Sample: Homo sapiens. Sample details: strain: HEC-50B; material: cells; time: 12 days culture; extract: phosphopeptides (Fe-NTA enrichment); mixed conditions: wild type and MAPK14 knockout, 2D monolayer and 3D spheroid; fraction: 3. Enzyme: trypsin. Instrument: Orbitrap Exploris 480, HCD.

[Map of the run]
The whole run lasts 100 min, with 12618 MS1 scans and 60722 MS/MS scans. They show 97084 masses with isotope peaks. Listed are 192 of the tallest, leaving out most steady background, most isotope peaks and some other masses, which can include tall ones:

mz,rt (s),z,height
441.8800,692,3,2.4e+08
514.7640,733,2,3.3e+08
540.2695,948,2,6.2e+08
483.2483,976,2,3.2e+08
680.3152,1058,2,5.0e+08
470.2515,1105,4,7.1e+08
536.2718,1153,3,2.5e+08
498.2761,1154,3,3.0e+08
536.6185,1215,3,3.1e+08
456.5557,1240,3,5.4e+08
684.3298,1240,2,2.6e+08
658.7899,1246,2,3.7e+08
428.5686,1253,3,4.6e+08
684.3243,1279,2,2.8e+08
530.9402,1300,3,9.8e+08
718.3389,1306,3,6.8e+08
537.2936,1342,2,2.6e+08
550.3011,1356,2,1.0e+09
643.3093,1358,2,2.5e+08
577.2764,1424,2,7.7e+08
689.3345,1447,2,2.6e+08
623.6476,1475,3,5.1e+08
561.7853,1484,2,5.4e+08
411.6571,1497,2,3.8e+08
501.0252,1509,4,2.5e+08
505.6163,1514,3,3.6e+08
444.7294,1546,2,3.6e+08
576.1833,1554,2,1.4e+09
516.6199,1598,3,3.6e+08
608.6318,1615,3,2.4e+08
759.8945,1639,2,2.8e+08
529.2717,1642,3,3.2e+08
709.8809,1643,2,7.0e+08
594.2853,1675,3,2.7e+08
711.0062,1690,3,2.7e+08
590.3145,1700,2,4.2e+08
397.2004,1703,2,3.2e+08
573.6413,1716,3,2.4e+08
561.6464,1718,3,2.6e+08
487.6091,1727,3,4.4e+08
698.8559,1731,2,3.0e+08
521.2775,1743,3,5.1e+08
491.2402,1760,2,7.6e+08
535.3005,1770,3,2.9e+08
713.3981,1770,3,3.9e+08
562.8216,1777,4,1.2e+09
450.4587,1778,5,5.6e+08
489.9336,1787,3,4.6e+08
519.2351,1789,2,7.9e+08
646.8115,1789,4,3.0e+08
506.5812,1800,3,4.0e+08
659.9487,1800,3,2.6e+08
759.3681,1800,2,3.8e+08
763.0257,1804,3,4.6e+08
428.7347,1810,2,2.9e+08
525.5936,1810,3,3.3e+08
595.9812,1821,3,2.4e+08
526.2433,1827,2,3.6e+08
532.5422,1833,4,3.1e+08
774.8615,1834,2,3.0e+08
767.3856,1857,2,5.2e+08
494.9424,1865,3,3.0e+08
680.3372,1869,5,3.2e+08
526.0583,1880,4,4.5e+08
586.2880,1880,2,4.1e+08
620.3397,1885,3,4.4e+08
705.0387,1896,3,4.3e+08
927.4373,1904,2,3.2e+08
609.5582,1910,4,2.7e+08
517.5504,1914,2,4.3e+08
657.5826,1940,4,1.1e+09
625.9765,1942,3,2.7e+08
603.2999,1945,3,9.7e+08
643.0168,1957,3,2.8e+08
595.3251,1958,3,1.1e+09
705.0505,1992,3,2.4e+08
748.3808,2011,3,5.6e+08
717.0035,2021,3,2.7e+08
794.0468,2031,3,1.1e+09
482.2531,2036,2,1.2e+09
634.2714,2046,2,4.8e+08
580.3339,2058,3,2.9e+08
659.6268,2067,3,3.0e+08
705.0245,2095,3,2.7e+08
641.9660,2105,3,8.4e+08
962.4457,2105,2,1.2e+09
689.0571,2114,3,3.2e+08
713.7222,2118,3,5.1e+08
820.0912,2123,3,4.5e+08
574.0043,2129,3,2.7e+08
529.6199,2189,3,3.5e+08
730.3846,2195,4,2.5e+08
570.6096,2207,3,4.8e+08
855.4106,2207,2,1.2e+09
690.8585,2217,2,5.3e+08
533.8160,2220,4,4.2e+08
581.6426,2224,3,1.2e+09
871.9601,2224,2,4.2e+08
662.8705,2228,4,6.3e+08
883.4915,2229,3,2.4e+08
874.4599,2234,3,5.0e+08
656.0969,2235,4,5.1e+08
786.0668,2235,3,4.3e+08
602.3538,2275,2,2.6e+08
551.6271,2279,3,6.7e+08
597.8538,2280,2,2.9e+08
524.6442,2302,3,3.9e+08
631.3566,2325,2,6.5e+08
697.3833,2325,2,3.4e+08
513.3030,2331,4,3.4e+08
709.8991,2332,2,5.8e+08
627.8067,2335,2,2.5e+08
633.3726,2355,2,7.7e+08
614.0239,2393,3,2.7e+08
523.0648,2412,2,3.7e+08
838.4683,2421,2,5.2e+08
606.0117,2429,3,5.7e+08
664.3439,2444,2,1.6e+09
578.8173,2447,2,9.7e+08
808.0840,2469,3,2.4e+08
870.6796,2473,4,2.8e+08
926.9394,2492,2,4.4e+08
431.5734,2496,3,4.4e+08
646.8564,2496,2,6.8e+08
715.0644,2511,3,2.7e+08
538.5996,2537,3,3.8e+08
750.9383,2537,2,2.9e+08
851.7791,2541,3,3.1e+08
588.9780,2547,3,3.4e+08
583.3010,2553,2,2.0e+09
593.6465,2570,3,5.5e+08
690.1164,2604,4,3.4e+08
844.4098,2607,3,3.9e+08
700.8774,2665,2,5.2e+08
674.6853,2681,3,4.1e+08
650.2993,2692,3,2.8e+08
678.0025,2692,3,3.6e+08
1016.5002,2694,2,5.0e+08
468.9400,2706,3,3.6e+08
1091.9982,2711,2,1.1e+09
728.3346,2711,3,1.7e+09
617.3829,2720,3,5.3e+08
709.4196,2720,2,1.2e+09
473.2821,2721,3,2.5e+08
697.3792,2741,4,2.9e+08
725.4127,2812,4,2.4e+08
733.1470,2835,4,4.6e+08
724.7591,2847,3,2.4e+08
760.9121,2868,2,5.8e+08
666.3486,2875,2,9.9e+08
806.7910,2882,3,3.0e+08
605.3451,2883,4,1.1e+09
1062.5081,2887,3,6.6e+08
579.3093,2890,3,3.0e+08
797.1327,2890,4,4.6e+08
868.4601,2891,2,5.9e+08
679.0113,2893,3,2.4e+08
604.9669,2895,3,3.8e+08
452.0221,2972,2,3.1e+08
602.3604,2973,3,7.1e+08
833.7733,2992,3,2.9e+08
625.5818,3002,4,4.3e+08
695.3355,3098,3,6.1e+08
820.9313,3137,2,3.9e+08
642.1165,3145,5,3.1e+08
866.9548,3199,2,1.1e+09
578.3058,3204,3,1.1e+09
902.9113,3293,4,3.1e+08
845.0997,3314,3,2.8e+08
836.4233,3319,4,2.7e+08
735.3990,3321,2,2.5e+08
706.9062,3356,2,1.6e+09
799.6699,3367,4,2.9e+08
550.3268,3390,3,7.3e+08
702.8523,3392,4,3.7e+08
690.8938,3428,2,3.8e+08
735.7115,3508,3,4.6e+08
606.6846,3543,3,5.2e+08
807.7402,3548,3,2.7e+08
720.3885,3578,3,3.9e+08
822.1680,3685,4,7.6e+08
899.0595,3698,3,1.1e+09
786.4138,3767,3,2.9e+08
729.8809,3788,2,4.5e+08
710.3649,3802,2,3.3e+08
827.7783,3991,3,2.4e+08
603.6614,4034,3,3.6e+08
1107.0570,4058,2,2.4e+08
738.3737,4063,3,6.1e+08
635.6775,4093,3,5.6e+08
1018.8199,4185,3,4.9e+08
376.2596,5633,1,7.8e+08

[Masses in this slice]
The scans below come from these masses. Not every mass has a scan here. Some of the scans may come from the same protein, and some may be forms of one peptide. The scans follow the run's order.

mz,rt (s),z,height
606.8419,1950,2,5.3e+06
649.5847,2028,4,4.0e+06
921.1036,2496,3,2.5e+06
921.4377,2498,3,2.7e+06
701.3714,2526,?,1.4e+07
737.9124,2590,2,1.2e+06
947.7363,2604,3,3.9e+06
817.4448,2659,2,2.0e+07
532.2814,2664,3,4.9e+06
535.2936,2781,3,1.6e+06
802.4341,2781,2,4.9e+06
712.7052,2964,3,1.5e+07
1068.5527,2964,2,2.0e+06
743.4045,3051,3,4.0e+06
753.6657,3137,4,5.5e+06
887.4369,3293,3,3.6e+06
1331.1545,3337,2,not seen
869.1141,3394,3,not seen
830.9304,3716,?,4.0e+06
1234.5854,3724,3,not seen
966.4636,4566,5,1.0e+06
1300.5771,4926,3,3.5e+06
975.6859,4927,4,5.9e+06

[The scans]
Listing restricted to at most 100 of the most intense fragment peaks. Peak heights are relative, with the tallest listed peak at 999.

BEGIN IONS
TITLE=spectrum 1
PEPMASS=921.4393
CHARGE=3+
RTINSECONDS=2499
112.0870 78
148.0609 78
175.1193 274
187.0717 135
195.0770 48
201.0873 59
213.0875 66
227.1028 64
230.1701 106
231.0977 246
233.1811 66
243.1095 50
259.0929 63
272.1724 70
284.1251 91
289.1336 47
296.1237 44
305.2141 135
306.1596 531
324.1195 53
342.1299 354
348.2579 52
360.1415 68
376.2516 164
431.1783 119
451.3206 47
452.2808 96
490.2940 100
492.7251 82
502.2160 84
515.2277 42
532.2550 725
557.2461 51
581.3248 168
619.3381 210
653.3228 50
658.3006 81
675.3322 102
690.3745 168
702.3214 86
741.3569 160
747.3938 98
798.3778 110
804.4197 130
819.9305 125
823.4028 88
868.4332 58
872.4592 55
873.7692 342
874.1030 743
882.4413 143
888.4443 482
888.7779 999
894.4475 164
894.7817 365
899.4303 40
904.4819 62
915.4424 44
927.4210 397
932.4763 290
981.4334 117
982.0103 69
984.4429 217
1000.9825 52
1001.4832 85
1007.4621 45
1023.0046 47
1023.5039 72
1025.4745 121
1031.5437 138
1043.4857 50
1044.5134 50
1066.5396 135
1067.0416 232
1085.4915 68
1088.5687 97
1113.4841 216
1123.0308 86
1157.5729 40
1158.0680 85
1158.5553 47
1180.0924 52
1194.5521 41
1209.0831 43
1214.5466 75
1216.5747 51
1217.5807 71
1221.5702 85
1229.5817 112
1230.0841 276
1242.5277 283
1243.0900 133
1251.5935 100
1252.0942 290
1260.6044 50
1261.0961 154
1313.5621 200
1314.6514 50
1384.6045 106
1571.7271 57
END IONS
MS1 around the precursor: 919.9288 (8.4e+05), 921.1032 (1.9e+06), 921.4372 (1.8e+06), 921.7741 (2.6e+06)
What each peak is: 175.1193: y1 +R; 306.1596: y2 +M; 532.2550: y4 +PE; 376.2516: b1 +[TMTpro]-A; 490.2940: b2 +N; 619.3381: b3 +E; 690.3745: b4 +A; 747.3938: b5 +G; 804.4197: b6 +G; 932.4763: b7 +Q; 1031.5437: b8 +V; 1088.5687: b9 +G; 1314.6514: b11 +PE; 819.9305: b14^2+ +APR; 289.1336: y2-NH3; 515.2277: y4-NH3; 702.3214: y6-H3PO4; 1025.4745: y9-H3PO4; 675.3322: y12-H3PO4^2+; 1066.5396: b19-H3PO4^2+; 348.2579: a1; 904.4819: a7; 888.4443: parent-H3PO4^3+; 243.1095: int GGQ; 284.1251: int GPE; 112.0870: imm R-NH3; 305.2141: intact tag; 888.7779: parent-H3PO4^3+ isotope; 1067.0416: b19-H3PO4^2+ isotope
Interpretation: [TMTpro]-ANEAGGQVGPEAPRPPETS[Phospho]PEMR selected as M+1
Estimated confidence: probable, 95%
Next best: [TMTpro]-ANEAGGQVGPEAPRPPET[Phospho]SPEMR selected as M+1 (outside chance, 5%)
The doubt is over which residue is modified.
Protein: EH domain-binding protein 1-like protein 1 (EHBP1L1, Q8N3D4)

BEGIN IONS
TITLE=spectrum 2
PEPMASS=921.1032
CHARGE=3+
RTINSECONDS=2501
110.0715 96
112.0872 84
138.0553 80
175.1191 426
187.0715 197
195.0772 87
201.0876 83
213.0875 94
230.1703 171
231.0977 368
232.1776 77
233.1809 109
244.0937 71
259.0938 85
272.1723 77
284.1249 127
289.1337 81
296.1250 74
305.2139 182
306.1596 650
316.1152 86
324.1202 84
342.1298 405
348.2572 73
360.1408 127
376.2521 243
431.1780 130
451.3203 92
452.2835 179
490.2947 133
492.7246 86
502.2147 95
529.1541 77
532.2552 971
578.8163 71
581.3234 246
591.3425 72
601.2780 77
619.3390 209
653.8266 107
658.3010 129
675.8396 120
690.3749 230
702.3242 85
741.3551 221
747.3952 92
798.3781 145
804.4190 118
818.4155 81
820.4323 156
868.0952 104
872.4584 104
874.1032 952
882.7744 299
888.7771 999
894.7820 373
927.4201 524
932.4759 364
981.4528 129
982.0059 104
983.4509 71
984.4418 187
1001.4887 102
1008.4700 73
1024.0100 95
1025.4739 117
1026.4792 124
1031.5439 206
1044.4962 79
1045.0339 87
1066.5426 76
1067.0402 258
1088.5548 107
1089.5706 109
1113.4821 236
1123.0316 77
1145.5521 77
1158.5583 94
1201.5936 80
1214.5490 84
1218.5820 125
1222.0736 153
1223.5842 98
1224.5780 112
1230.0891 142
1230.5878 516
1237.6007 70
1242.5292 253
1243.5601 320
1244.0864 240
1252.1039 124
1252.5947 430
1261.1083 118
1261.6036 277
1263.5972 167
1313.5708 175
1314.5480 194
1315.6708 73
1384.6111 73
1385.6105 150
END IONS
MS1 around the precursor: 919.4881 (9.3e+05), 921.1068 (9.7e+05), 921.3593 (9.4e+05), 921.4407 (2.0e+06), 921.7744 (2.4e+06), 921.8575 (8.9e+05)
What each peak is: 175.1191: y1 +R; 306.1596: y2 +M; 532.2552: y4 +PE; 376.2521: b1 +[TMTpro]-A; 490.2947: b2 +N; 619.3390: b3 +E; 690.3749: b4 +A; 747.3952: b5 +G; 804.4190: b6 +G; 932.4759: b7 +Q; 1031.5439: b8 +V; 289.1337: y2-NH3; 601.2780: y5-H3PO4; 702.3242: y6-H3PO4; 1025.4739: y9-H3PO4; 1066.5426: b19-H3PO4^2+; 348.2572: a1; 591.3425: a3; 284.1249: int GPE; 112.0872: imm R-NH3; 305.2139: intact tag; 1026.4792: y9-H3PO4 isotope
Interpretation: [TMTpro]-ANEAGGQVGPEAPRPPETS[Phospho]PEMR
Estimated confidence: probable, 95%
Next best: none
Protein: EH domain-binding protein 1-like protein 1 (EHBP1L1, Q8N3D4)

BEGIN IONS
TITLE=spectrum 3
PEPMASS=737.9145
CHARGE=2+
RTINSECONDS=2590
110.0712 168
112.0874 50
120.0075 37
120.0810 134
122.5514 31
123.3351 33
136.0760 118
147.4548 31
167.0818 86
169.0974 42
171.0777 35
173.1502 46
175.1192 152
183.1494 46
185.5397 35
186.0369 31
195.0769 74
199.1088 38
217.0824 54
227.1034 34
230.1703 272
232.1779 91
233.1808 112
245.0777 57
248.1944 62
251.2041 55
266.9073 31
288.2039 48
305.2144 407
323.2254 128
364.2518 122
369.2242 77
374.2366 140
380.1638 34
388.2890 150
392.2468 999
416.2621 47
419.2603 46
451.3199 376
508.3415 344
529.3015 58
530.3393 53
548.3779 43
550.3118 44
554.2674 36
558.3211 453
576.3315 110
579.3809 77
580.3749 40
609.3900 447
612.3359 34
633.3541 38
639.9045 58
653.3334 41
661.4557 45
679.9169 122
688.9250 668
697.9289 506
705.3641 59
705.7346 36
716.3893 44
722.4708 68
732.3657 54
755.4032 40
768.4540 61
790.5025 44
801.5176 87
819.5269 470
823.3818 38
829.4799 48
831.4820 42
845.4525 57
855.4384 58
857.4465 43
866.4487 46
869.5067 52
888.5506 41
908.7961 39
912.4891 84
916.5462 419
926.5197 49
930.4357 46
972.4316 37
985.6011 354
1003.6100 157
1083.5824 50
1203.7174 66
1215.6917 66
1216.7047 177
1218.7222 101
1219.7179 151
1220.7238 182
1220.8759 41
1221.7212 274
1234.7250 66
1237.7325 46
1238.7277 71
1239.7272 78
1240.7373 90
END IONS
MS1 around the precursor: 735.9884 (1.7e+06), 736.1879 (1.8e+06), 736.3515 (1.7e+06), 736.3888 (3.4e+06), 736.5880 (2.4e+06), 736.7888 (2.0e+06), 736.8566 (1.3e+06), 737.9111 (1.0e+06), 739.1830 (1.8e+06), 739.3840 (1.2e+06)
What each peak is: 451.3199: y1 +K[TMTpro]; 508.3415: y2 +G; 609.3900: y3 +T; 722.4708: y4 +L; 819.5269: y5 +P; 1083.5824: y7 +PS[Phospho]; 392.2468: b1 +[TMTpro]-S; 801.5176: y5-H2O; 888.5506: y6-H3PO4; 985.6011: y7-H3PO4; 558.3211: b3-H3PO4; 768.4540: b5-H3PO4; 869.5067: b6-H3PO4; 926.5197: b7-H3PO4; 364.2518: a1; 688.9250: parent-H3PO4^2+; 305.2144: intact tag
Interpretation: [TMTpro]-SPS[Phospho]PLTGK[TMTpro]
Estimated confidence: secure, 99%
Next best: none
Protein: Signal-induced proliferation-associated 1-like protein 2 (SIPA1L2, Q9P2F8)

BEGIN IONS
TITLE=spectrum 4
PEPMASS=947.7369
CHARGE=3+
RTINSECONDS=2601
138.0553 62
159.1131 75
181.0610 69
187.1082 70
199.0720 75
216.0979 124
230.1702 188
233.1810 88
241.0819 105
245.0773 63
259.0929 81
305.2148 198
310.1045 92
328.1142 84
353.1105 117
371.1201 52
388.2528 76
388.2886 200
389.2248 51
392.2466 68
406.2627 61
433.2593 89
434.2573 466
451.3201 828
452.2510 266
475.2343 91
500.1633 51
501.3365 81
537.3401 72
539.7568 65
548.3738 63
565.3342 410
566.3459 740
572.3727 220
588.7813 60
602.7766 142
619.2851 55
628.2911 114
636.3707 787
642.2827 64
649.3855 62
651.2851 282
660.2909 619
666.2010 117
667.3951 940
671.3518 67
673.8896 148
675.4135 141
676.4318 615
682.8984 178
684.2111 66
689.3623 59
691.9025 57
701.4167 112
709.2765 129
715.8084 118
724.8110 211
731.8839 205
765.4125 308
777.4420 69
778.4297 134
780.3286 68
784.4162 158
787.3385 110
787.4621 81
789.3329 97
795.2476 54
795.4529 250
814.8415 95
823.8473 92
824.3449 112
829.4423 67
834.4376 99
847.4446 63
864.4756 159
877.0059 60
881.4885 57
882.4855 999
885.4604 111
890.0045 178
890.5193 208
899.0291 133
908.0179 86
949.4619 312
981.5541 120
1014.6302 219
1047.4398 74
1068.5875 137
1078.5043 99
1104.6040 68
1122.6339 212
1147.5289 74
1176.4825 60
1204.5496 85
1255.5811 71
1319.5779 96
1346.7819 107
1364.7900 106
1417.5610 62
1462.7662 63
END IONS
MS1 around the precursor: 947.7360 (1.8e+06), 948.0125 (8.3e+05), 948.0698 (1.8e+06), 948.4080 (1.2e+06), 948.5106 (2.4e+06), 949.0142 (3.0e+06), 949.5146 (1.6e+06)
What each peak is: 451.3201: y1 +K[TMTpro]; 566.3459: y2 +D; 667.3951: y3 +T; 795.4529: y4 +Q; 882.4855: y5 +S; 981.5541: y6 +V; 1068.5875: y7 +S; 452.2510: b1 +[TMTpro]-M[Oxidation]; 565.3342: b2 +L; 636.3707: b3 +A; 765.4125: b4 +E; 1047.4398: b6 +S[Phospho]D; 1176.4825: b7 +E; 649.3855: y3-H2O; 777.4420: y4-H2O; 778.4297: y4-NH3; 389.2248: y4-H2O^2+; 864.4756: y5-H2O; 501.3365: b2-CH4SO; 572.3727: b3-CH4SO; 701.4167: b4-CH4SO; 834.4376: b5-H3PO4; 949.4619: b6-H3PO4; 1078.5043: b7-H3PO4; 1417.5610: b10-H3PO4; 537.3401: a2; 159.1131: int SV-CO; 187.1082: int SV; 216.0979: int SQ; 241.0819: int EE-H2O; 245.0773: int DE; 259.0929: int EE; 305.2148: intact tag
Interpretation: [TMTpro]-M[Oxidation]LAES[Phospho]DES[Phospho]GDEESVSQTDK[TMTpro]
Estimated confidence: secure, 99%
Next best: none
Protein: Oxysterol-binding protein 1 (OSBP, P22059)

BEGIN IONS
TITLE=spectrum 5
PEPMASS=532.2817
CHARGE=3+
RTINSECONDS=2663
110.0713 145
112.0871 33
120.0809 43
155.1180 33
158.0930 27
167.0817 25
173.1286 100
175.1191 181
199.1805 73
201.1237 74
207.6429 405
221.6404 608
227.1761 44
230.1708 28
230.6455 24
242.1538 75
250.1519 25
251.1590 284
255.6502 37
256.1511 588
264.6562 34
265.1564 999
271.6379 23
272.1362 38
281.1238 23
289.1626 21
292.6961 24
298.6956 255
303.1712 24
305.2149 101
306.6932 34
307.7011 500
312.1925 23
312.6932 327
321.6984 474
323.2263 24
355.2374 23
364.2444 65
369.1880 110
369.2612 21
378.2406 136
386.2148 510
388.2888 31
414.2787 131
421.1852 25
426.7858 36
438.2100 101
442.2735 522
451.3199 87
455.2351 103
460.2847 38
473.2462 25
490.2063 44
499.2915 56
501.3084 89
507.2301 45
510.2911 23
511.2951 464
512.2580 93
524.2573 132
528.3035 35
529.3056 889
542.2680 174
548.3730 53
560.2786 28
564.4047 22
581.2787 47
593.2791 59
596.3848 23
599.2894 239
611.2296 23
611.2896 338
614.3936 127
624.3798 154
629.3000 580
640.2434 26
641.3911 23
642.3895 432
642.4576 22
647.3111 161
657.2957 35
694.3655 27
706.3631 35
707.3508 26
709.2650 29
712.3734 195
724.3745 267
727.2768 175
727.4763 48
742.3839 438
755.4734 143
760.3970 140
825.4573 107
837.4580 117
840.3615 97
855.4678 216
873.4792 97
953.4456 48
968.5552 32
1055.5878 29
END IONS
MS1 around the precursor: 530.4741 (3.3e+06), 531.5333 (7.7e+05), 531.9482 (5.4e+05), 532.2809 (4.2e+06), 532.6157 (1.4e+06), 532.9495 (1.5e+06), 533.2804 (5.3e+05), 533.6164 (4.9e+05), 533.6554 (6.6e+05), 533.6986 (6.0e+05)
What each peak is: 175.1191: y1 +R; 289.1626: y2 +N; 386.2148: y3 +P; 640.2434: y5 +SS[Phospho]; 727.2768: y6 +S; 840.3615: y7 +L; 953.4456: y8 +L; 442.2735: b1 +[TMTpro]-H; 221.6404: b1^2+; 529.3056: b2 +S; 265.1564: b2^2+; 642.3895: b3 +L; 321.6984: b3^2+; 755.4734: b4 +L; 378.2406: b4^2+; 158.0930: y1-NH3; 272.1362: y2-NH3; 369.1880: y3-NH3; 455.2351: y4-H3PO4; 542.2680: y5-H3PO4; 271.6379: y5-H3PO4^2+; 629.3000: y6-H3PO4; 709.2650: y6-H2O; 742.3839: y7-H3PO4; 855.4678: y8-H3PO4; 968.5552: y9-H3PO4; 1055.5878: y10-H3PO4; 511.2951: b2-H2O; 256.1511: b2-H2O^2+; 624.3798: b3-H2O; 312.6932: b3-H2O^2+; 414.2787: a1; 501.3084: a2; 614.3936: a3; 727.4763: a4; 173.1286: int SL-CO; 199.1805: int LL-CO; 201.1237: int SL; 227.1761: int LL; 110.0713: imm H; 112.0871: imm R-NH3; 305.2149: intact tag
Interpretation: [TMTpro]-HSLLLSSS[Phospho]PNR
Estimated confidence: favoured, 80%
Next best: [TMTpro]-HSLLLSS[Phospho]SPNR (outside chance, 15%)
The doubt is over which residue is modified.
Protein: Isoform 3 of PABIR family member 2 (PABIR2, Q7Z309-3) (or a close relative)

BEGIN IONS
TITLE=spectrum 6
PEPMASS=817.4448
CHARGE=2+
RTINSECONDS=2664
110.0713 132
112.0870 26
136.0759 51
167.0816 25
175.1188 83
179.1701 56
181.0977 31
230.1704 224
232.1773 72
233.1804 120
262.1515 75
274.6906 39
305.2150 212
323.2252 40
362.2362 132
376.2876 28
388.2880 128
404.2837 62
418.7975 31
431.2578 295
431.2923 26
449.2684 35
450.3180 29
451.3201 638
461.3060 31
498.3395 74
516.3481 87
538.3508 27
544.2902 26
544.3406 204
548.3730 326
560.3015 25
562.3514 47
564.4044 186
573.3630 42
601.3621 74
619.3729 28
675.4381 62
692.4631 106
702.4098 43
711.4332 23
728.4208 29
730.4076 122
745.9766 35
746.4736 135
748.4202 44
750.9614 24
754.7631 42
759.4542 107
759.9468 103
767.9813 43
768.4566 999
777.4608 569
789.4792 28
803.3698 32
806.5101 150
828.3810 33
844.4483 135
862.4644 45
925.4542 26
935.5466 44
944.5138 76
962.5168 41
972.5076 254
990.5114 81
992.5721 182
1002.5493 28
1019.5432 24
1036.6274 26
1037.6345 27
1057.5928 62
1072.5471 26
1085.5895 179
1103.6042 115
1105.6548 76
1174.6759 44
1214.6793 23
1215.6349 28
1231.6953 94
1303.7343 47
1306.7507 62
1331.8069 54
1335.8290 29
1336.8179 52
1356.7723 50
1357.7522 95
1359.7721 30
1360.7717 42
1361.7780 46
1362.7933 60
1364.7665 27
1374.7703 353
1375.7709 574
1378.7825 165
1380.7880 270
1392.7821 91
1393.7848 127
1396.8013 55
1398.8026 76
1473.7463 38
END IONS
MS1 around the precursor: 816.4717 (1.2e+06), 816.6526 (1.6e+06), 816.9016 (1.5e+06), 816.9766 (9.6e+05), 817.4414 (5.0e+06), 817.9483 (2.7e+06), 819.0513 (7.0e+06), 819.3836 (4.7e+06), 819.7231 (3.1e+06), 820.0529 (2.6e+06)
What each peak is: 451.3201: y1 +K[TMTpro]; 564.4044: y2 +I; 692.4631: y3 +Q; 806.5101: y4 +N; 935.5466: y5 +E; 992.5721: y6 +G; 1105.6548: y7 +I; 362.2362: b1 +[TMTpro]-G; 828.3810: b5; 675.4381: y3-NH3; 789.4792: y4-NH3; 1174.6759: y8-H3PO4; 431.2578: b2-H3PO4; 544.3406: b3-H3PO4; 601.3621: b4-H3PO4; 730.4076: b5-H3PO4; 844.4483: b6-H3PO4; 972.5076: b7-H3PO4; 1085.5895: b8-H3PO4; 768.4566: parent-H3PO4^2+; 305.2150: intact tag
Interpretation: [TMTpro]-GS[Phospho]IGENQIK[TMTpro]
Estimated confidence: secure, 99%
Next best: none
Protein: Isoform 4 of Caldesmon (CALD1, Q05682-4)

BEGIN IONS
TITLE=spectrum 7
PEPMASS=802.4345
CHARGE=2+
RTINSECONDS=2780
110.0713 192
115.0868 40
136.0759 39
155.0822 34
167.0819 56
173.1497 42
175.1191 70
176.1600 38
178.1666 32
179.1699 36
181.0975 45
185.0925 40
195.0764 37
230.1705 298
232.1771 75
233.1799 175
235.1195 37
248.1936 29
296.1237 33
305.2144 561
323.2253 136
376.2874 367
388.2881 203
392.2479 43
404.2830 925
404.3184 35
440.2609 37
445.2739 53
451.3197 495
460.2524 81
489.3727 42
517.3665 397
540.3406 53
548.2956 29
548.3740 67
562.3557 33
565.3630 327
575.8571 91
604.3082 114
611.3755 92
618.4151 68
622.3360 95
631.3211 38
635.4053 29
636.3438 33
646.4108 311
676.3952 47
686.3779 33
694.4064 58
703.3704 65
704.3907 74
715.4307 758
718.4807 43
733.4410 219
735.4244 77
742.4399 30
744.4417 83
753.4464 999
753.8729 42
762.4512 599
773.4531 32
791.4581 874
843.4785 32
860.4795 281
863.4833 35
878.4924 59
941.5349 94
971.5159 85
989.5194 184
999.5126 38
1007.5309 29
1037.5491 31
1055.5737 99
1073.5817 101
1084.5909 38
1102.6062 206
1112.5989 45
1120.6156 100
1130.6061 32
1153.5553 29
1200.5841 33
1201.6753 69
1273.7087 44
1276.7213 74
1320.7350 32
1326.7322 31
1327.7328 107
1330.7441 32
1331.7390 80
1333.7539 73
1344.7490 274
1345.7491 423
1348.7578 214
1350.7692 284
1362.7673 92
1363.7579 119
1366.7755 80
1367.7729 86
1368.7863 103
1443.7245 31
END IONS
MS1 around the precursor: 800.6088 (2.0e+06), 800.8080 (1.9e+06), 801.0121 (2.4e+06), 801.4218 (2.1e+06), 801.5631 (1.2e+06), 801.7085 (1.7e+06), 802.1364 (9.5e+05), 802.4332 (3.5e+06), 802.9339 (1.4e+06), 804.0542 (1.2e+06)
What each peak is: 451.3197: y1 +K[TMTpro]; 565.3630: y2 +N; 694.4064: y3 +E; 791.4581: y4 +P; 1200.5841: y7 +LES[Phospho]; 404.2830: b1 +[TMTpro]-V; 517.3665: b2 +L; 646.4108: b3 +E; 1153.5553: b7; 676.3952: y3-H2O; 773.4531: y4-H2O; 860.4795: y5-H3PO4; 989.5194: y6-H3PO4; 1102.6062: y7-H3PO4; 715.4307: b4-H3PO4; 941.5349: b6-H3PO4; 1055.5737: b7-H3PO4; 376.2874: a1; 489.3727: a2; 618.4151: a3; 753.4464: parent-H3PO4^2+; 305.2144: intact tag
Interpretation: [TMTpro]-VLES[Phospho]PENK[TMTpro]
Estimated confidence: secure, 99%
Next best: none
Protein: EH domain-binding protein 1-like protein 1 (EHBP1L1, Q8N3D4)

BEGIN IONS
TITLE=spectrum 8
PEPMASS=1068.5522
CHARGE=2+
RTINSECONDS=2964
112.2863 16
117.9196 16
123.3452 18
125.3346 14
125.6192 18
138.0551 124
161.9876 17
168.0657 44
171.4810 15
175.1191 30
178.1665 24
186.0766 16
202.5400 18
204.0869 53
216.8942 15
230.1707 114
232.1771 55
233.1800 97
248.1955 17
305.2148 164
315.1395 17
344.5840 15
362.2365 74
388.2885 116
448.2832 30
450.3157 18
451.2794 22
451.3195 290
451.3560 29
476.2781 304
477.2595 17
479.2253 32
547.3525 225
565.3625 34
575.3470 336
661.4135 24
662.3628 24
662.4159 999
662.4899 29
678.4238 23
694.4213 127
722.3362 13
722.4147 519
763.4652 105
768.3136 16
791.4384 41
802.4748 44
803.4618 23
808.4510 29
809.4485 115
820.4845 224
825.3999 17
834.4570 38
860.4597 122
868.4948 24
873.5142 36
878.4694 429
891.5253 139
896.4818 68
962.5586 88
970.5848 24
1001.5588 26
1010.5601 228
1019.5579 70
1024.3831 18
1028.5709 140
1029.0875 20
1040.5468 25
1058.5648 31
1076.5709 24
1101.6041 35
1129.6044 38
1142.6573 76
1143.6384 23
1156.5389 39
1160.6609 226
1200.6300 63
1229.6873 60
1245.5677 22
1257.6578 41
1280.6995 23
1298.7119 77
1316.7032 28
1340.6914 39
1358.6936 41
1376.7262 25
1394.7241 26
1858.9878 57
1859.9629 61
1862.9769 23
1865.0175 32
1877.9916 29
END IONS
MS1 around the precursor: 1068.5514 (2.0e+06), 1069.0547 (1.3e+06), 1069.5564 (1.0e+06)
What each peak is: 451.3195: y1 +K[TMTpro]; 565.3625: y2 +N; 662.4159: y3 +P; 763.4652: y4 +T; 820.4845: y5 +G; 891.5253: y6 +A; 962.5586: y7 +A; 1160.6609: y9 +PT; 362.2365: b1 +[TMTpro]-G; 476.2781: b2 +N; 575.3470: b3 +V; 722.4147: b4 +F; 809.4485: b5 +S; 802.4748: y5-H2O; 803.4618: y5-NH3; 873.5142: y6-H2O; 1142.6573: y9-H2O; 1143.6384: y9-NH3; 1229.6873: y10-H3PO4; 1316.7032: y11-H3PO4; 791.4384: b5-H2O; 878.4694: b6-H3PO4; 1076.5709: b8-H3PO4; 1156.5389: b8-H2O; 448.2832: a2; 547.3525: a3; 694.4213: a4; 1019.5579: parent-H3PO4^2+; 305.2148: intact tag
Interpretation: [TMTpro]-GNVFSS[Phospho]PTAAGTPNK[TMTpro]
Estimated confidence: secure, 98%
Next best: none
Protein: Isoform 4 of Caldesmon (CALD1, Q05682-4) (or a close relative)

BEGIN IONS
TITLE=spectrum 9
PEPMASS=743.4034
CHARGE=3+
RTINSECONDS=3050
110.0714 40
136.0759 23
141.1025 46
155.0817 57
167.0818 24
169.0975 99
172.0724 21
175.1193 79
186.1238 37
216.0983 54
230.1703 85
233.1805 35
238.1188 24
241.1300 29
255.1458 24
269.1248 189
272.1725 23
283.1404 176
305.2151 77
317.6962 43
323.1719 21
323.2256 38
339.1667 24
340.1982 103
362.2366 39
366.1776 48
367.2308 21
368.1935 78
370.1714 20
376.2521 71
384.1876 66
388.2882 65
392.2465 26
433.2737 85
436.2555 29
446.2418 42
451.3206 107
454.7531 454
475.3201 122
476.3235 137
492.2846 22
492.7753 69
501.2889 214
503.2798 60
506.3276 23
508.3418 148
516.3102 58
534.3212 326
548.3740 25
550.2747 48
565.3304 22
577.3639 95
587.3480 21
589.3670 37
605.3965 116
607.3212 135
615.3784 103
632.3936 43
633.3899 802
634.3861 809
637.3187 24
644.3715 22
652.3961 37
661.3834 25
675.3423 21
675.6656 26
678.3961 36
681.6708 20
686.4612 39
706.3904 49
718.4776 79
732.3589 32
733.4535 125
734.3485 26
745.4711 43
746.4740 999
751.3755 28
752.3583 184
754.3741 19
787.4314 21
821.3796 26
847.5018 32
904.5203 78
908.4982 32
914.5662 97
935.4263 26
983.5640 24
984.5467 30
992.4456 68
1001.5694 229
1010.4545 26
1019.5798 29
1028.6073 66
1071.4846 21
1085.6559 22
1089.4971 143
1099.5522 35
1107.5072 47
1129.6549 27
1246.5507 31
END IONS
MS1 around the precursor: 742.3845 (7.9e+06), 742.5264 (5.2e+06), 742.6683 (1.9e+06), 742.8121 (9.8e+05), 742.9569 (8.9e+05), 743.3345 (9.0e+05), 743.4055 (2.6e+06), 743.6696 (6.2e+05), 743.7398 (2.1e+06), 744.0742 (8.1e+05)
What each peak is: 451.3206: y1 +K[TMTpro]; 508.3418: y2 +G; 675.3423: y3 +S[Phospho]; 732.3589: y4 +G; 1099.5522: y8; 550.2747: y8^2+; 362.2366: b1 +[TMTpro]-G; 433.2737: b2 +A; 534.3212: b3 +T; 633.3899: b4 +V; 746.4740: b5 +L; 914.5662: b7 +PA; 1028.6073: b8 +N; 1129.6549: b9 +T; 577.3639: y3-H3PO4; 634.3861: y4-H3PO4; 317.6962: y4-H3PO4^2+; 733.4535: y5-H3PO4; 367.2308: y5-H3PO4^2+; 847.5018: y6-H3PO4; 904.5203: y7-H3PO4; 1001.5694: y8-H3PO4; 501.2889: y8-H3PO4^2+; 516.3102: b3-H2O; 615.3784: b4-H2O; 506.3276: a3; 605.3965: a4; 718.4776: a5; 141.1025: int PA-CO; 155.0817: int PG; 169.0975: int PA; 172.0724: int GN; 216.0983: int NT; 269.1248: int PGN; 283.1404: int PAN; 368.1935: int PGNV; 370.1714: int NTPG; 384.1876: int PANT; 305.2151: intact tag
Interpretation: [TMTpro]-GATVLPANTPGNVGS[Phospho]GK[TMTpro]
Estimated confidence: secure, 99%
Next best: none
Protein: Oxysterol-binding protein 1 (OSBP, P22059)

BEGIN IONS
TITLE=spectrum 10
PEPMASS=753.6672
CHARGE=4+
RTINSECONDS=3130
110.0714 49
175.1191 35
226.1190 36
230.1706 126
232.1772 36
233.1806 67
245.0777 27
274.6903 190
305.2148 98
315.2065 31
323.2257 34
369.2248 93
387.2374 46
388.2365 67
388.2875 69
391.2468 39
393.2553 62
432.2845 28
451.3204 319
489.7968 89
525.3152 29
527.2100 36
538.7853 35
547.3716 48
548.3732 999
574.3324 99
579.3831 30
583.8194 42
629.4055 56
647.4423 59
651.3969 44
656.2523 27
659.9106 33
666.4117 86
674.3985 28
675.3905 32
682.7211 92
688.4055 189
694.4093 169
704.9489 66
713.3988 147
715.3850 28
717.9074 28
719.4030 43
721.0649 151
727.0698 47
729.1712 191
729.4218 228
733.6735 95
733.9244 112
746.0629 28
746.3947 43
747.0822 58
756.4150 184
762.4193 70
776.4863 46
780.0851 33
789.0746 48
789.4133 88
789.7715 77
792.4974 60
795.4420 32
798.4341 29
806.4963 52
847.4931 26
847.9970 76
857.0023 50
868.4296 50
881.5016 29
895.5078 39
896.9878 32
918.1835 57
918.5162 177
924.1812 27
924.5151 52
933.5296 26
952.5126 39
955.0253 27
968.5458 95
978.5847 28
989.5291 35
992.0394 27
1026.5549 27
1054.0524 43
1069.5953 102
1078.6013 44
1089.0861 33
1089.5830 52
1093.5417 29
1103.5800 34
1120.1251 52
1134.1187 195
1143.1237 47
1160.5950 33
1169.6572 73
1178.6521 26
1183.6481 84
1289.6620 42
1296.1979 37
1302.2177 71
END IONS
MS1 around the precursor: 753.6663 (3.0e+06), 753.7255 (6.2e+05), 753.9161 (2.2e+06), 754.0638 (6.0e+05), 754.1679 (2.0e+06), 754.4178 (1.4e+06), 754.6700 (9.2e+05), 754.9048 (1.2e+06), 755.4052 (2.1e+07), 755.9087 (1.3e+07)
What each peak is: 451.3204: y1 +K[TMTpro]; 548.3732: y2 +P; 274.6903: y2^2+; 647.4423: y3 +V; 776.4863: y4 +E; 798.4341: y12^2+; 968.5458: y15^2+ +ALR; 538.7853: b4^2+; 746.0629: b15^3+; 789.0746: b16^3+ +E; 924.5151: y14-NH3^2+; 1089.0861: y18-H3PO4^2+; 432.2845: b3-H3PO4^2+; 978.5847: b4-H3PO4; 489.7968: b4-H3PO4^2+; 525.3152: b5-H3PO4^2+; 659.9106: b7-H3PO4^2+; 806.4963: b10-H3PO4^2+; 1069.5953: b15-H3PO4^2+; 1134.1187: b16-H3PO4^2+; 1183.6481: b17-H3PO4^2+; 729.1712: parent-H3PO4^4+; 527.2100: int PQGED; 656.2523: int PQGEDE; 305.2148: intact tag; 729.4218: parent-H3PO4^4+ isotope; 746.3947: b15^3+ isotope; 789.4133: b16^3+ isotope; 1089.5830: y18-H3PO4^2+ isotope
Interpretation: [TMTpro]-K[TMTpro]GS[Phospho]DALRPPVPQGEDEVPK[TMTpro]
Estimated confidence: secure, 99%
Next best: none
Protein: EH domain-binding protein 1-like protein 1 (EHBP1L1, Q8N3D4)

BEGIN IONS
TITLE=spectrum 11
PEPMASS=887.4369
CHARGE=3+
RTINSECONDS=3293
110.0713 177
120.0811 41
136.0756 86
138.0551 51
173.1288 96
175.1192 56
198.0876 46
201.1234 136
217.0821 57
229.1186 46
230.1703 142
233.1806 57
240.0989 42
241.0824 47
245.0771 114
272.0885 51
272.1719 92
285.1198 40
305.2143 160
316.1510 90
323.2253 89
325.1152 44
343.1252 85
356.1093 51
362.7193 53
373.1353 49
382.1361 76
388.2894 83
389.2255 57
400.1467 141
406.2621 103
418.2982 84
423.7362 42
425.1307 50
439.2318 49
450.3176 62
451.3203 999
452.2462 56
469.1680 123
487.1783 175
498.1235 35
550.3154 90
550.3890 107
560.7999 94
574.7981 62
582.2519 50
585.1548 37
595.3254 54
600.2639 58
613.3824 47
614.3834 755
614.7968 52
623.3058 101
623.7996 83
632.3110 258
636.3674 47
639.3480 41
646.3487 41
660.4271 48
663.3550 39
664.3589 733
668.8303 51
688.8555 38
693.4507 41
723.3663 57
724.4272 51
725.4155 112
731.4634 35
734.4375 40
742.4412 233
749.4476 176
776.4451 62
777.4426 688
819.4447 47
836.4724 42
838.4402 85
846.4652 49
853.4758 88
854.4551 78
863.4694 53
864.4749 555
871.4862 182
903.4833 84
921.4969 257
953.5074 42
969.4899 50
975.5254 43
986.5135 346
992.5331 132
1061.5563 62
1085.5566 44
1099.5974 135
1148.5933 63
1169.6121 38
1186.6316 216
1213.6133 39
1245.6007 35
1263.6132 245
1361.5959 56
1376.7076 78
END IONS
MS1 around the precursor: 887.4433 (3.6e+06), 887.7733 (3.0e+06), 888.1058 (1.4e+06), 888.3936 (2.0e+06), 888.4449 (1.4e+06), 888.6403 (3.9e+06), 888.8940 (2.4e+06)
What each peak is: 451.3203: y1 +K[TMTpro]; 614.3834: y2 +Y; 742.4412: y3 +Q; 871.4862: y4 +E; 986.5135: y5 +D; 1099.5974: y6 +L; 1186.6316: y7 +S; 406.2621: b1 +[TMTpro]-T; 550.3154: b3 +GS; 664.3589: b4 +N; 777.4426: b5 +I; 864.4749: b6 +S; 921.4969: b7 +G; 992.5331: b8 +A; 1361.5959: b11 +S[Phospho]SD; 724.4272: y3-H2O; 725.4155: y3-NH3; 853.4758: y4-H2O; 854.4551: y4-NH3; 969.4899: y5-NH3; 1169.6121: y7-NH3; 646.3487: b4-H2O; 846.4652: b6-H2O; 903.4833: b7-H2O; 1061.5563: b9-H3PO4; 1148.5933: b10-H3PO4; 1263.6132: b11-H3PO4; 1376.7076: b12-H3PO4; 636.3674: a4; 749.4476: a5; 173.1288: int IS-CO; 201.1234: int IS; 217.0821: int DE-CO; 229.1186: int DI; 245.0771: int DE; 316.1510: int SDI; 373.1353: int DEQ; 136.0756: imm Y; 305.2143: intact tag
Interpretation: [TMTpro]-TGSNISGAS[Phospho]SDISLDEQYK[TMTpro]
Estimated confidence: favoured, 65%
Next best: [TMTpro]-TGSNISGASS[Phospho]DISLDEQYK[TMTpro] (outside chance, 30%)
The doubt is over which residue is modified.
Protein: Oxysterol-binding protein 1 (OSBP, P22059)

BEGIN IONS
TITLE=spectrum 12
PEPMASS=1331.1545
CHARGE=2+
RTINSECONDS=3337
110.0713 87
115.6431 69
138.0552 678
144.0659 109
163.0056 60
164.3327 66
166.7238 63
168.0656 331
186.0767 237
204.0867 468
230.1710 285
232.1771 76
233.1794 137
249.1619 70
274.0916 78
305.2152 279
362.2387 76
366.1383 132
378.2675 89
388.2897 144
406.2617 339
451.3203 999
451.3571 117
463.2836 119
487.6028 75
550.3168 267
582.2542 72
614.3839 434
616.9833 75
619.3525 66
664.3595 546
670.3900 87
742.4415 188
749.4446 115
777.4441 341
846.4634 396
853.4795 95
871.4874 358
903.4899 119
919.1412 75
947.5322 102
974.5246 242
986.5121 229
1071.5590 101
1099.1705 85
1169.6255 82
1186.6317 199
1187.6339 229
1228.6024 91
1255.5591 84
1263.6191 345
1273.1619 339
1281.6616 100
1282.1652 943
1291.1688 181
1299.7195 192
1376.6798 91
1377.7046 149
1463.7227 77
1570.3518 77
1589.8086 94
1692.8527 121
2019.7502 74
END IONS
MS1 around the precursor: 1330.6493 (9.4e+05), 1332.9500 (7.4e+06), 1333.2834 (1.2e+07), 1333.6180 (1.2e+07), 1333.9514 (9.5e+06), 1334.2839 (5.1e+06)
What each peak is: 451.3203: y1 +K[TMTpro]; 614.3839: y2 +Y; 742.4415: y3 +Q; 871.4874: y4 +E; 986.5121: y5 +D; 1186.6317: y7 +SL; 1299.7195: y8 +I; 406.2617: b1 +[TMTpro]-T; 463.2836: b2 +G; 550.3168: b3 +S; 664.3595: b4 +N; 777.4441: b5 +I; 853.4795: y4-H2O; 846.4634: b6-H3PO4; 903.4899: b7-H3PO4; 974.5246: b8-H3PO4; 1263.6191: b11-H3PO4; 1463.7227: b13-H3PO4; 378.2675: a1; 749.4446: a5; 1281.6616: parent-H3PO4^2+; 305.2152: intact tag; 1187.6339: y7 isotope; 1282.1652: parent-H3PO4^2+ isotope
Interpretation: [TMTpro]-TGSNIS[Phospho]GASSDISLDEQYK[TMTpro] selected as M+1
Estimated confidence: probable, 95%
Next best: none
Protein: Oxysterol-binding protein 1 (OSBP, P22059)

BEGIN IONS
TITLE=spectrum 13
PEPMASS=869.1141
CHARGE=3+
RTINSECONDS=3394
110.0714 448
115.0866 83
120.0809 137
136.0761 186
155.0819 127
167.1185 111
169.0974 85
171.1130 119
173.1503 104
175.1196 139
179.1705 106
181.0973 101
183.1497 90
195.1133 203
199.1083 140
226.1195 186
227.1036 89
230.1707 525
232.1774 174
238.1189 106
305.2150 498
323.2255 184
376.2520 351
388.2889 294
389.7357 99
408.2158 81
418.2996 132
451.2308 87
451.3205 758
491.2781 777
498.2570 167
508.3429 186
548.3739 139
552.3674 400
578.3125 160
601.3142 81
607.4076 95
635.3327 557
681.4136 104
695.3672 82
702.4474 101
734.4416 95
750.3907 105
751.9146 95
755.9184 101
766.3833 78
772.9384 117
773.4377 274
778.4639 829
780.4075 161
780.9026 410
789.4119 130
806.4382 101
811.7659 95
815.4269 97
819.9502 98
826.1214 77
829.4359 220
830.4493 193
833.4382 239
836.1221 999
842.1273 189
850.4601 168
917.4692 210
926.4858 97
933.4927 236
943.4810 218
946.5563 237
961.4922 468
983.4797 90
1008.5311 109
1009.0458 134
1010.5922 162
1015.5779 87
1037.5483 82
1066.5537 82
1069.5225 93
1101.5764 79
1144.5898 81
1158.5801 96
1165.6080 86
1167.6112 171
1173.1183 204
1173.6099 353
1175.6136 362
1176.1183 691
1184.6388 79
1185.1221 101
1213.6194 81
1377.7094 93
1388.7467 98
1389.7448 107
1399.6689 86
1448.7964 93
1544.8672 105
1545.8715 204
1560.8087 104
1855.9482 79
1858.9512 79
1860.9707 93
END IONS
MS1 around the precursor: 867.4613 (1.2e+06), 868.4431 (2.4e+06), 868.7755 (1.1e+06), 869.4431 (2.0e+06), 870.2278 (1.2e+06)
What each peak is: none
Interpretation: unassigned

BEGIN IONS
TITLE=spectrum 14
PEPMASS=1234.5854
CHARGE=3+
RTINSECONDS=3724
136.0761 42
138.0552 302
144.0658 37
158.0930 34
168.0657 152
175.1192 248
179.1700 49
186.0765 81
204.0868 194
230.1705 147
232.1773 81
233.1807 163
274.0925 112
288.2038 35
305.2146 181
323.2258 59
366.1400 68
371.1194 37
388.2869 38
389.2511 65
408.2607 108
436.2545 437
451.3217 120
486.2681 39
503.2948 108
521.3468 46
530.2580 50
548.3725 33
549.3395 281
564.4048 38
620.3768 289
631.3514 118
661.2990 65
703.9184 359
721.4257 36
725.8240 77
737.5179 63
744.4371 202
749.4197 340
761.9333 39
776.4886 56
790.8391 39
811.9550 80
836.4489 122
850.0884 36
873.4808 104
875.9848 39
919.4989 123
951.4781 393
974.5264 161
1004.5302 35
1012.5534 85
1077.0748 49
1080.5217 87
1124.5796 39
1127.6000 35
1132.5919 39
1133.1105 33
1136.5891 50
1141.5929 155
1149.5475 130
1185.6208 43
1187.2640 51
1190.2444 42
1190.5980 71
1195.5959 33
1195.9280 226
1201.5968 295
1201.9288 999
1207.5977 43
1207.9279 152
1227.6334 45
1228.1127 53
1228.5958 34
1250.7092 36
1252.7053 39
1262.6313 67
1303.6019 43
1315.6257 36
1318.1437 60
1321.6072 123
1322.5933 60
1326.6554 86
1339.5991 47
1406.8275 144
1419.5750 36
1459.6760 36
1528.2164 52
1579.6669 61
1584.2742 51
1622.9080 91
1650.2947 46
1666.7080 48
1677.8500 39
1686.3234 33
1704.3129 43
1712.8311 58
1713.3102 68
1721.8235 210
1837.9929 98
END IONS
What each peak is: 175.1192: y1 +R; 288.2038: y2 +L; 389.2511: y3 +T; 503.2948: y4 +N; 631.3514: y5 +Q; 744.4371: y6 +L; 873.4808: y7 +E; 974.5264: y8 +T; 1406.8275: y9 +K[TMTpro]; 703.9184: y9^2+; 1622.9080: y11 +TD; 811.9550: y11^2+; 875.9848: y12^2+ +Q; 1837.9929: y13 +S; 919.4989: y13^2+; 1012.5534: y15^2+ +SV; 1077.0748: y16^2+ +E; 1141.5929: y17^2+ +E; 436.2545: b1 +[TMTpro]-M; 549.3395: b2 +L; 620.3768: b3 +A; 749.4197: b4 +E; 836.4489: b5 +S; 951.4781: b6 +D; 1080.5217: b7 +E; 1419.5750: b10 +S[Phospho]GD; 158.0930: y1-NH3; 486.2681: y4-NH3; 1132.5919: y17-H2O^2+; 1190.5980: y18-NH3^2+; 1326.6554: y21-H3PO4^2+; 1584.2742: y26-H3PO4^2+; 1149.5475: b8-H3PO4; 1579.6669: b12-H3PO4; 1666.7080: b13-H3PO4; 408.2607: a1; 521.3468: a2; 721.4257: a4; 1201.5968: parent-H3PO4^3+; 776.4886: int K[TMTpro]TEL; 305.2146: intact tag; 1201.9288: parent-H3PO4^3+ isotope
Interpretation: [TMTpro]-MLAESDES[Phospho]GDEESVSQTDK[TMTpro]TELQNTLR selected as M+1
Estimated confidence: secure, 99%
Next best: none
Protein: Oxysterol-binding protein 1 (OSBP, P22059)

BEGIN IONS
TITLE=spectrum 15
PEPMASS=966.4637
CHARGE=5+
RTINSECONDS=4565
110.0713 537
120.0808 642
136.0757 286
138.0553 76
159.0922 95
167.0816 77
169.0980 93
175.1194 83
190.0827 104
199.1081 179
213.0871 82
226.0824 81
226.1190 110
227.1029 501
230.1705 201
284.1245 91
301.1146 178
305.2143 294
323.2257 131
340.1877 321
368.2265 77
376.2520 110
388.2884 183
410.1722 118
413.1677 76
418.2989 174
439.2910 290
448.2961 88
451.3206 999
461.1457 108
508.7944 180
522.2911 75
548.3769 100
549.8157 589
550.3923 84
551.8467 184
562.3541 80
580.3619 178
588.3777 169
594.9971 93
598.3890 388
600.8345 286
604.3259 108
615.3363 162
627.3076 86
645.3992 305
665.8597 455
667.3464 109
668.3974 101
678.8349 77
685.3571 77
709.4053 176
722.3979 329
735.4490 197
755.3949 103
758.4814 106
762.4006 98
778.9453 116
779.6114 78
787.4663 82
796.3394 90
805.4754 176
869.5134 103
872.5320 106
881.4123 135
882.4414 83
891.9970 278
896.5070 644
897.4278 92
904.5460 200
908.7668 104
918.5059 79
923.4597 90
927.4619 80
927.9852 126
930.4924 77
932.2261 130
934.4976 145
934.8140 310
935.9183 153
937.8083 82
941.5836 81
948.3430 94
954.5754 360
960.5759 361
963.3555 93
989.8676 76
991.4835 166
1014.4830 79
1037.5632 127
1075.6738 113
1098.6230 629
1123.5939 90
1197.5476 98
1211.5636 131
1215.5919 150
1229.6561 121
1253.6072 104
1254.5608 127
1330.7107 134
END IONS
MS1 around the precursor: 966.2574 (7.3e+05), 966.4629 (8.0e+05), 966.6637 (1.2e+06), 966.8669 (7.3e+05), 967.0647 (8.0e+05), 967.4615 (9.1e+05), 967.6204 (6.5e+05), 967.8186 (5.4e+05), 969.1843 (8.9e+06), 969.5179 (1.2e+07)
What each peak is: 451.3206: y1 +K[TMTpro]; 588.3777: y2 +H; 645.3992: y3 +G; 758.4814: y4 +L; 872.5320: y5 +N; 1098.6230: y7 +PE; 549.8157: y7^2+; 1229.6561: y8 +M; 615.3363: y8^2+; 1330.7107: y9 +T; 665.8597: y9^2+; 722.3979: y10^2+ +I; 778.9453: y11^2+ +I; 891.9970: y13^2+ +PE; 594.9971: y13^3+; 918.5059: y14-H2O^2+; 284.1245: int DAP; 340.1877: int PEI; 410.1722: int FFD; 413.1677: int DAPE; 685.3571: int PEIITM; 110.0713: imm H; 120.0808: imm F; 305.2143: intact tag
Interpretation: [TMTpro]-QC[Carbamidomethyl]C[Carbamidomethyl]SGK[TMTpro]GDMSDEDDENEFFDAPEIITMPENLGHK[TMTpro]
Estimated confidence: probable, 90%
Next best: none
Protein: Oxysterol-binding protein 1 (OSBP, P22059)

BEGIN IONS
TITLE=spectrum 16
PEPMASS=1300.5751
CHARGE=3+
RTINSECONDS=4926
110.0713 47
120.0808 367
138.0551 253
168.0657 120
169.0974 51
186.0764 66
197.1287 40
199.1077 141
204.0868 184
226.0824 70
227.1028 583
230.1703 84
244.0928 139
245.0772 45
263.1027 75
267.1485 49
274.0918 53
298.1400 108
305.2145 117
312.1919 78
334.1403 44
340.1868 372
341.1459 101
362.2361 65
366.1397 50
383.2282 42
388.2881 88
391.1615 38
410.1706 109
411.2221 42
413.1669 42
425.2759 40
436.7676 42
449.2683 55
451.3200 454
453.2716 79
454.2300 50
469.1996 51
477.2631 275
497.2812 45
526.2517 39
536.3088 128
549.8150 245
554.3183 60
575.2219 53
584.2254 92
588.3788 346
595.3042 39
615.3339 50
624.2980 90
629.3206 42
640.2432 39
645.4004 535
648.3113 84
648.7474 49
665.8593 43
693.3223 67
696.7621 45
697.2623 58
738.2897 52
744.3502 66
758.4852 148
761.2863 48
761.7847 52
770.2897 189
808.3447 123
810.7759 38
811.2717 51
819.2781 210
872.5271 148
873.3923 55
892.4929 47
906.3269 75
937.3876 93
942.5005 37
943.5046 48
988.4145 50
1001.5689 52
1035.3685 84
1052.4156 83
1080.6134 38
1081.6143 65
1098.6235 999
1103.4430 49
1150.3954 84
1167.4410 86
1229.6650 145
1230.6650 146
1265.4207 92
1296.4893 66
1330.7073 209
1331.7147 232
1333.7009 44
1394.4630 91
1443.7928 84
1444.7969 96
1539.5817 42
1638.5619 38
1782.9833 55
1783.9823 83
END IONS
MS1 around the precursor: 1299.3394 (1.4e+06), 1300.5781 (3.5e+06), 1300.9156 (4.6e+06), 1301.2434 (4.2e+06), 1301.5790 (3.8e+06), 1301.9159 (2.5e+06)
Compared with scan 15, the neutral mass is about 928.58 Da lighter. The peaks in common include that scan's y4, y5, y7, y7^2+, y8, y8^2+, y9 and y9^2+.
What each peak is: 451.3200: y1 +K[TMTpro]; 588.3788: y2 +H; 645.4004: y3 +G; 758.4852: y4 +L; 872.5271: y5 +N; 436.7676: y5^2+; 1001.5689: y6 +E; 1098.6235: y7 +P; 549.8150: y7^2+; 1229.6650: y8 +M; 615.3339: y8^2+; 1330.7073: y9 +T; 665.8593: y9^2+; 1443.7928: y10 +I; 1782.9833: y13 +PEI; 362.2361: b1 +[TMTpro]-G; 477.2631: b2 +D; 624.2980: b3 +M[Oxidation]; 906.3269: b5 +S[Phospho]D; 1035.3685: b6 +E; 1150.3954: b7 +D; 1265.4207: b8 +D; 1394.4630: b9 +E; 1080.6134: y7-H2O; 693.3223: b4-H3PO4; 808.3447: b5-H3PO4; 937.3876: b6-H3PO4; 1052.4156: b7-H3PO4; 1167.4410: b8-H3PO4; 1296.4893: b9-H3PO4; 1539.5817: b11-H3PO4; 449.2683: a2; 169.0974: int AP; 199.1077: int PE-CO; 226.0824: int EN-H2O; 227.1028: int PE; 244.0928: int EN; 245.0772: int DE; 263.1027: int FD; 298.1400: int APE; 334.1403: int FDA; 340.1868: int PEI; 341.1459: int PEN; 391.1615: int NEF; 410.1706: int FFD; 411.2221: int APEI; 413.1669: int DAPE; 453.2716: int PEII; 454.2300: int PENL; 554.3183: int PEIIT; 648.3113: int PENLGH; 110.0713: imm H; 120.0808: imm F; 305.2145: intact tag; 1230.6650: y8 isotope; 1331.7147: y9 isotope; 1444.7969: y10 isotope; 1783.9823: y13 isotope
Interpretation: [TMTpro]-GDM[Oxidation]S[Phospho]DEDDENEFFDAPEIITMPENLGHK[TMTpro]
Estimated confidence: secure, 99%
Next best: none
Protein: Oxysterol-binding protein 1 (OSBP, P22059)

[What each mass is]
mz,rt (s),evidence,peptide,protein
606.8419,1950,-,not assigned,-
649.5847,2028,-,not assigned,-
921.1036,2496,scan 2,[TMTpro]-ANEAGGQVGPEAPRPPETS[Phospho]PEMR,EHBP1L1
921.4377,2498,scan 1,[TMTpro]-ANEAGGQVGPEAPRPPETS[Phospho]PEMR selected as M+1 (site uncertain),EHBP1L1
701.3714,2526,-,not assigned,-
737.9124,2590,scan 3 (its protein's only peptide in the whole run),[TMTpro]-SPS[Phospho]PLTGK[TMTpro],SIPA1L2 (rests on one peptide)
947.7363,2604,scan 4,[TMTpro]-M[Oxidation]LAES[Phospho]DES[Phospho]GDEESVSQTDK[TMTpro],OSBP
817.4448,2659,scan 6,[TMTpro]-GS[Phospho]IGENQIK[TMTpro],CALD1
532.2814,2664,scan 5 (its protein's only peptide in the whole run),[TMTpro]-HSLLLSSS[Phospho]PNR (site uncertain),PABIR2 (or a close relative) (rests on one peptide)
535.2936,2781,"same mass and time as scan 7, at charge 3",[TMTpro]-VLES[Phospho]PENK[TMTpro],EHBP1L1
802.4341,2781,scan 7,[TMTpro]-VLES[Phospho]PENK[TMTpro],EHBP1L1
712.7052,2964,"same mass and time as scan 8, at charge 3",[TMTpro]-GNVFSS[Phospho]PTAAGTPNK[TMTpro],CALD1 (or a close relative)
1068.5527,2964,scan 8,[TMTpro]-GNVFSS[Phospho]PTAAGTPNK[TMTpro],CALD1 (or a close relative)
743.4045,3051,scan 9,[TMTpro]-GATVLPANTPGNVGS[Phospho]GK[TMTpro],OSBP
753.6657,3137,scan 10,[TMTpro]-K[TMTpro]GS[Phospho]DALRPPVPQGEDEVPK[TMTpro],EHBP1L1
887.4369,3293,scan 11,[TMTpro]-TGSNISGAS[Phospho]SDISLDEQYK[TMTpro] (site uncertain),OSBP
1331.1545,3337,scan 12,[TMTpro]-TGSNIS[Phospho]GASSDISLDEQYK[TMTpro] selected as M+1,OSBP
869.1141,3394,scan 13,not assigned,-
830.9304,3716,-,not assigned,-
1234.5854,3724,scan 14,[TMTpro]-MLAESDES[Phospho]GDEESVSQTDK[TMTpro]TELQNTLR selected as M+1,OSBP
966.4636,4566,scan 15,[TMTpro]-QC[Carbamidomethyl]C[Carbamidomethyl]SGK[TMTpro]GDMSDEDDENEFFDAPEIITMPENLGHK[TMTpro],OSBP
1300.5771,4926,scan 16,[TMTpro]-GDM[Oxidation]S[Phospho]DEDDENEFFDAPEIITMPENLGHK[TMTpro],OSBP
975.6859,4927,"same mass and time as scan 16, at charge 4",[TMTpro]-GDM[Oxidation]S[Phospho]DEDDENEFFDAPEIITMPENLGHK[TMTpro],OSBP

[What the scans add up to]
- Scans 1, 2, 7 and 10: 3 peptides of EH domain-binding protein 1-like protein 1 (EHBP1L1, Q8N3D4). These scans cover residues 267-289, 308-326 and 961-968 of its 1523 residues.
- Scans 4, 9, 11, 12, 14, 15 and 16: 6 peptides of Oxysterol-binding protein 1 (OSBP, P22059). These scans cover residues 186-212, 324-340, 342-375 and 377-395 of its 807 residues.
- Scans 6 and 8: 2 peptides of Isoform 4 of Caldesmon (CALD1, Q05682-4). These scans cover residues 201-209 and 464-478 of its 538 residues. 1 of the peptides could also come from a close relative.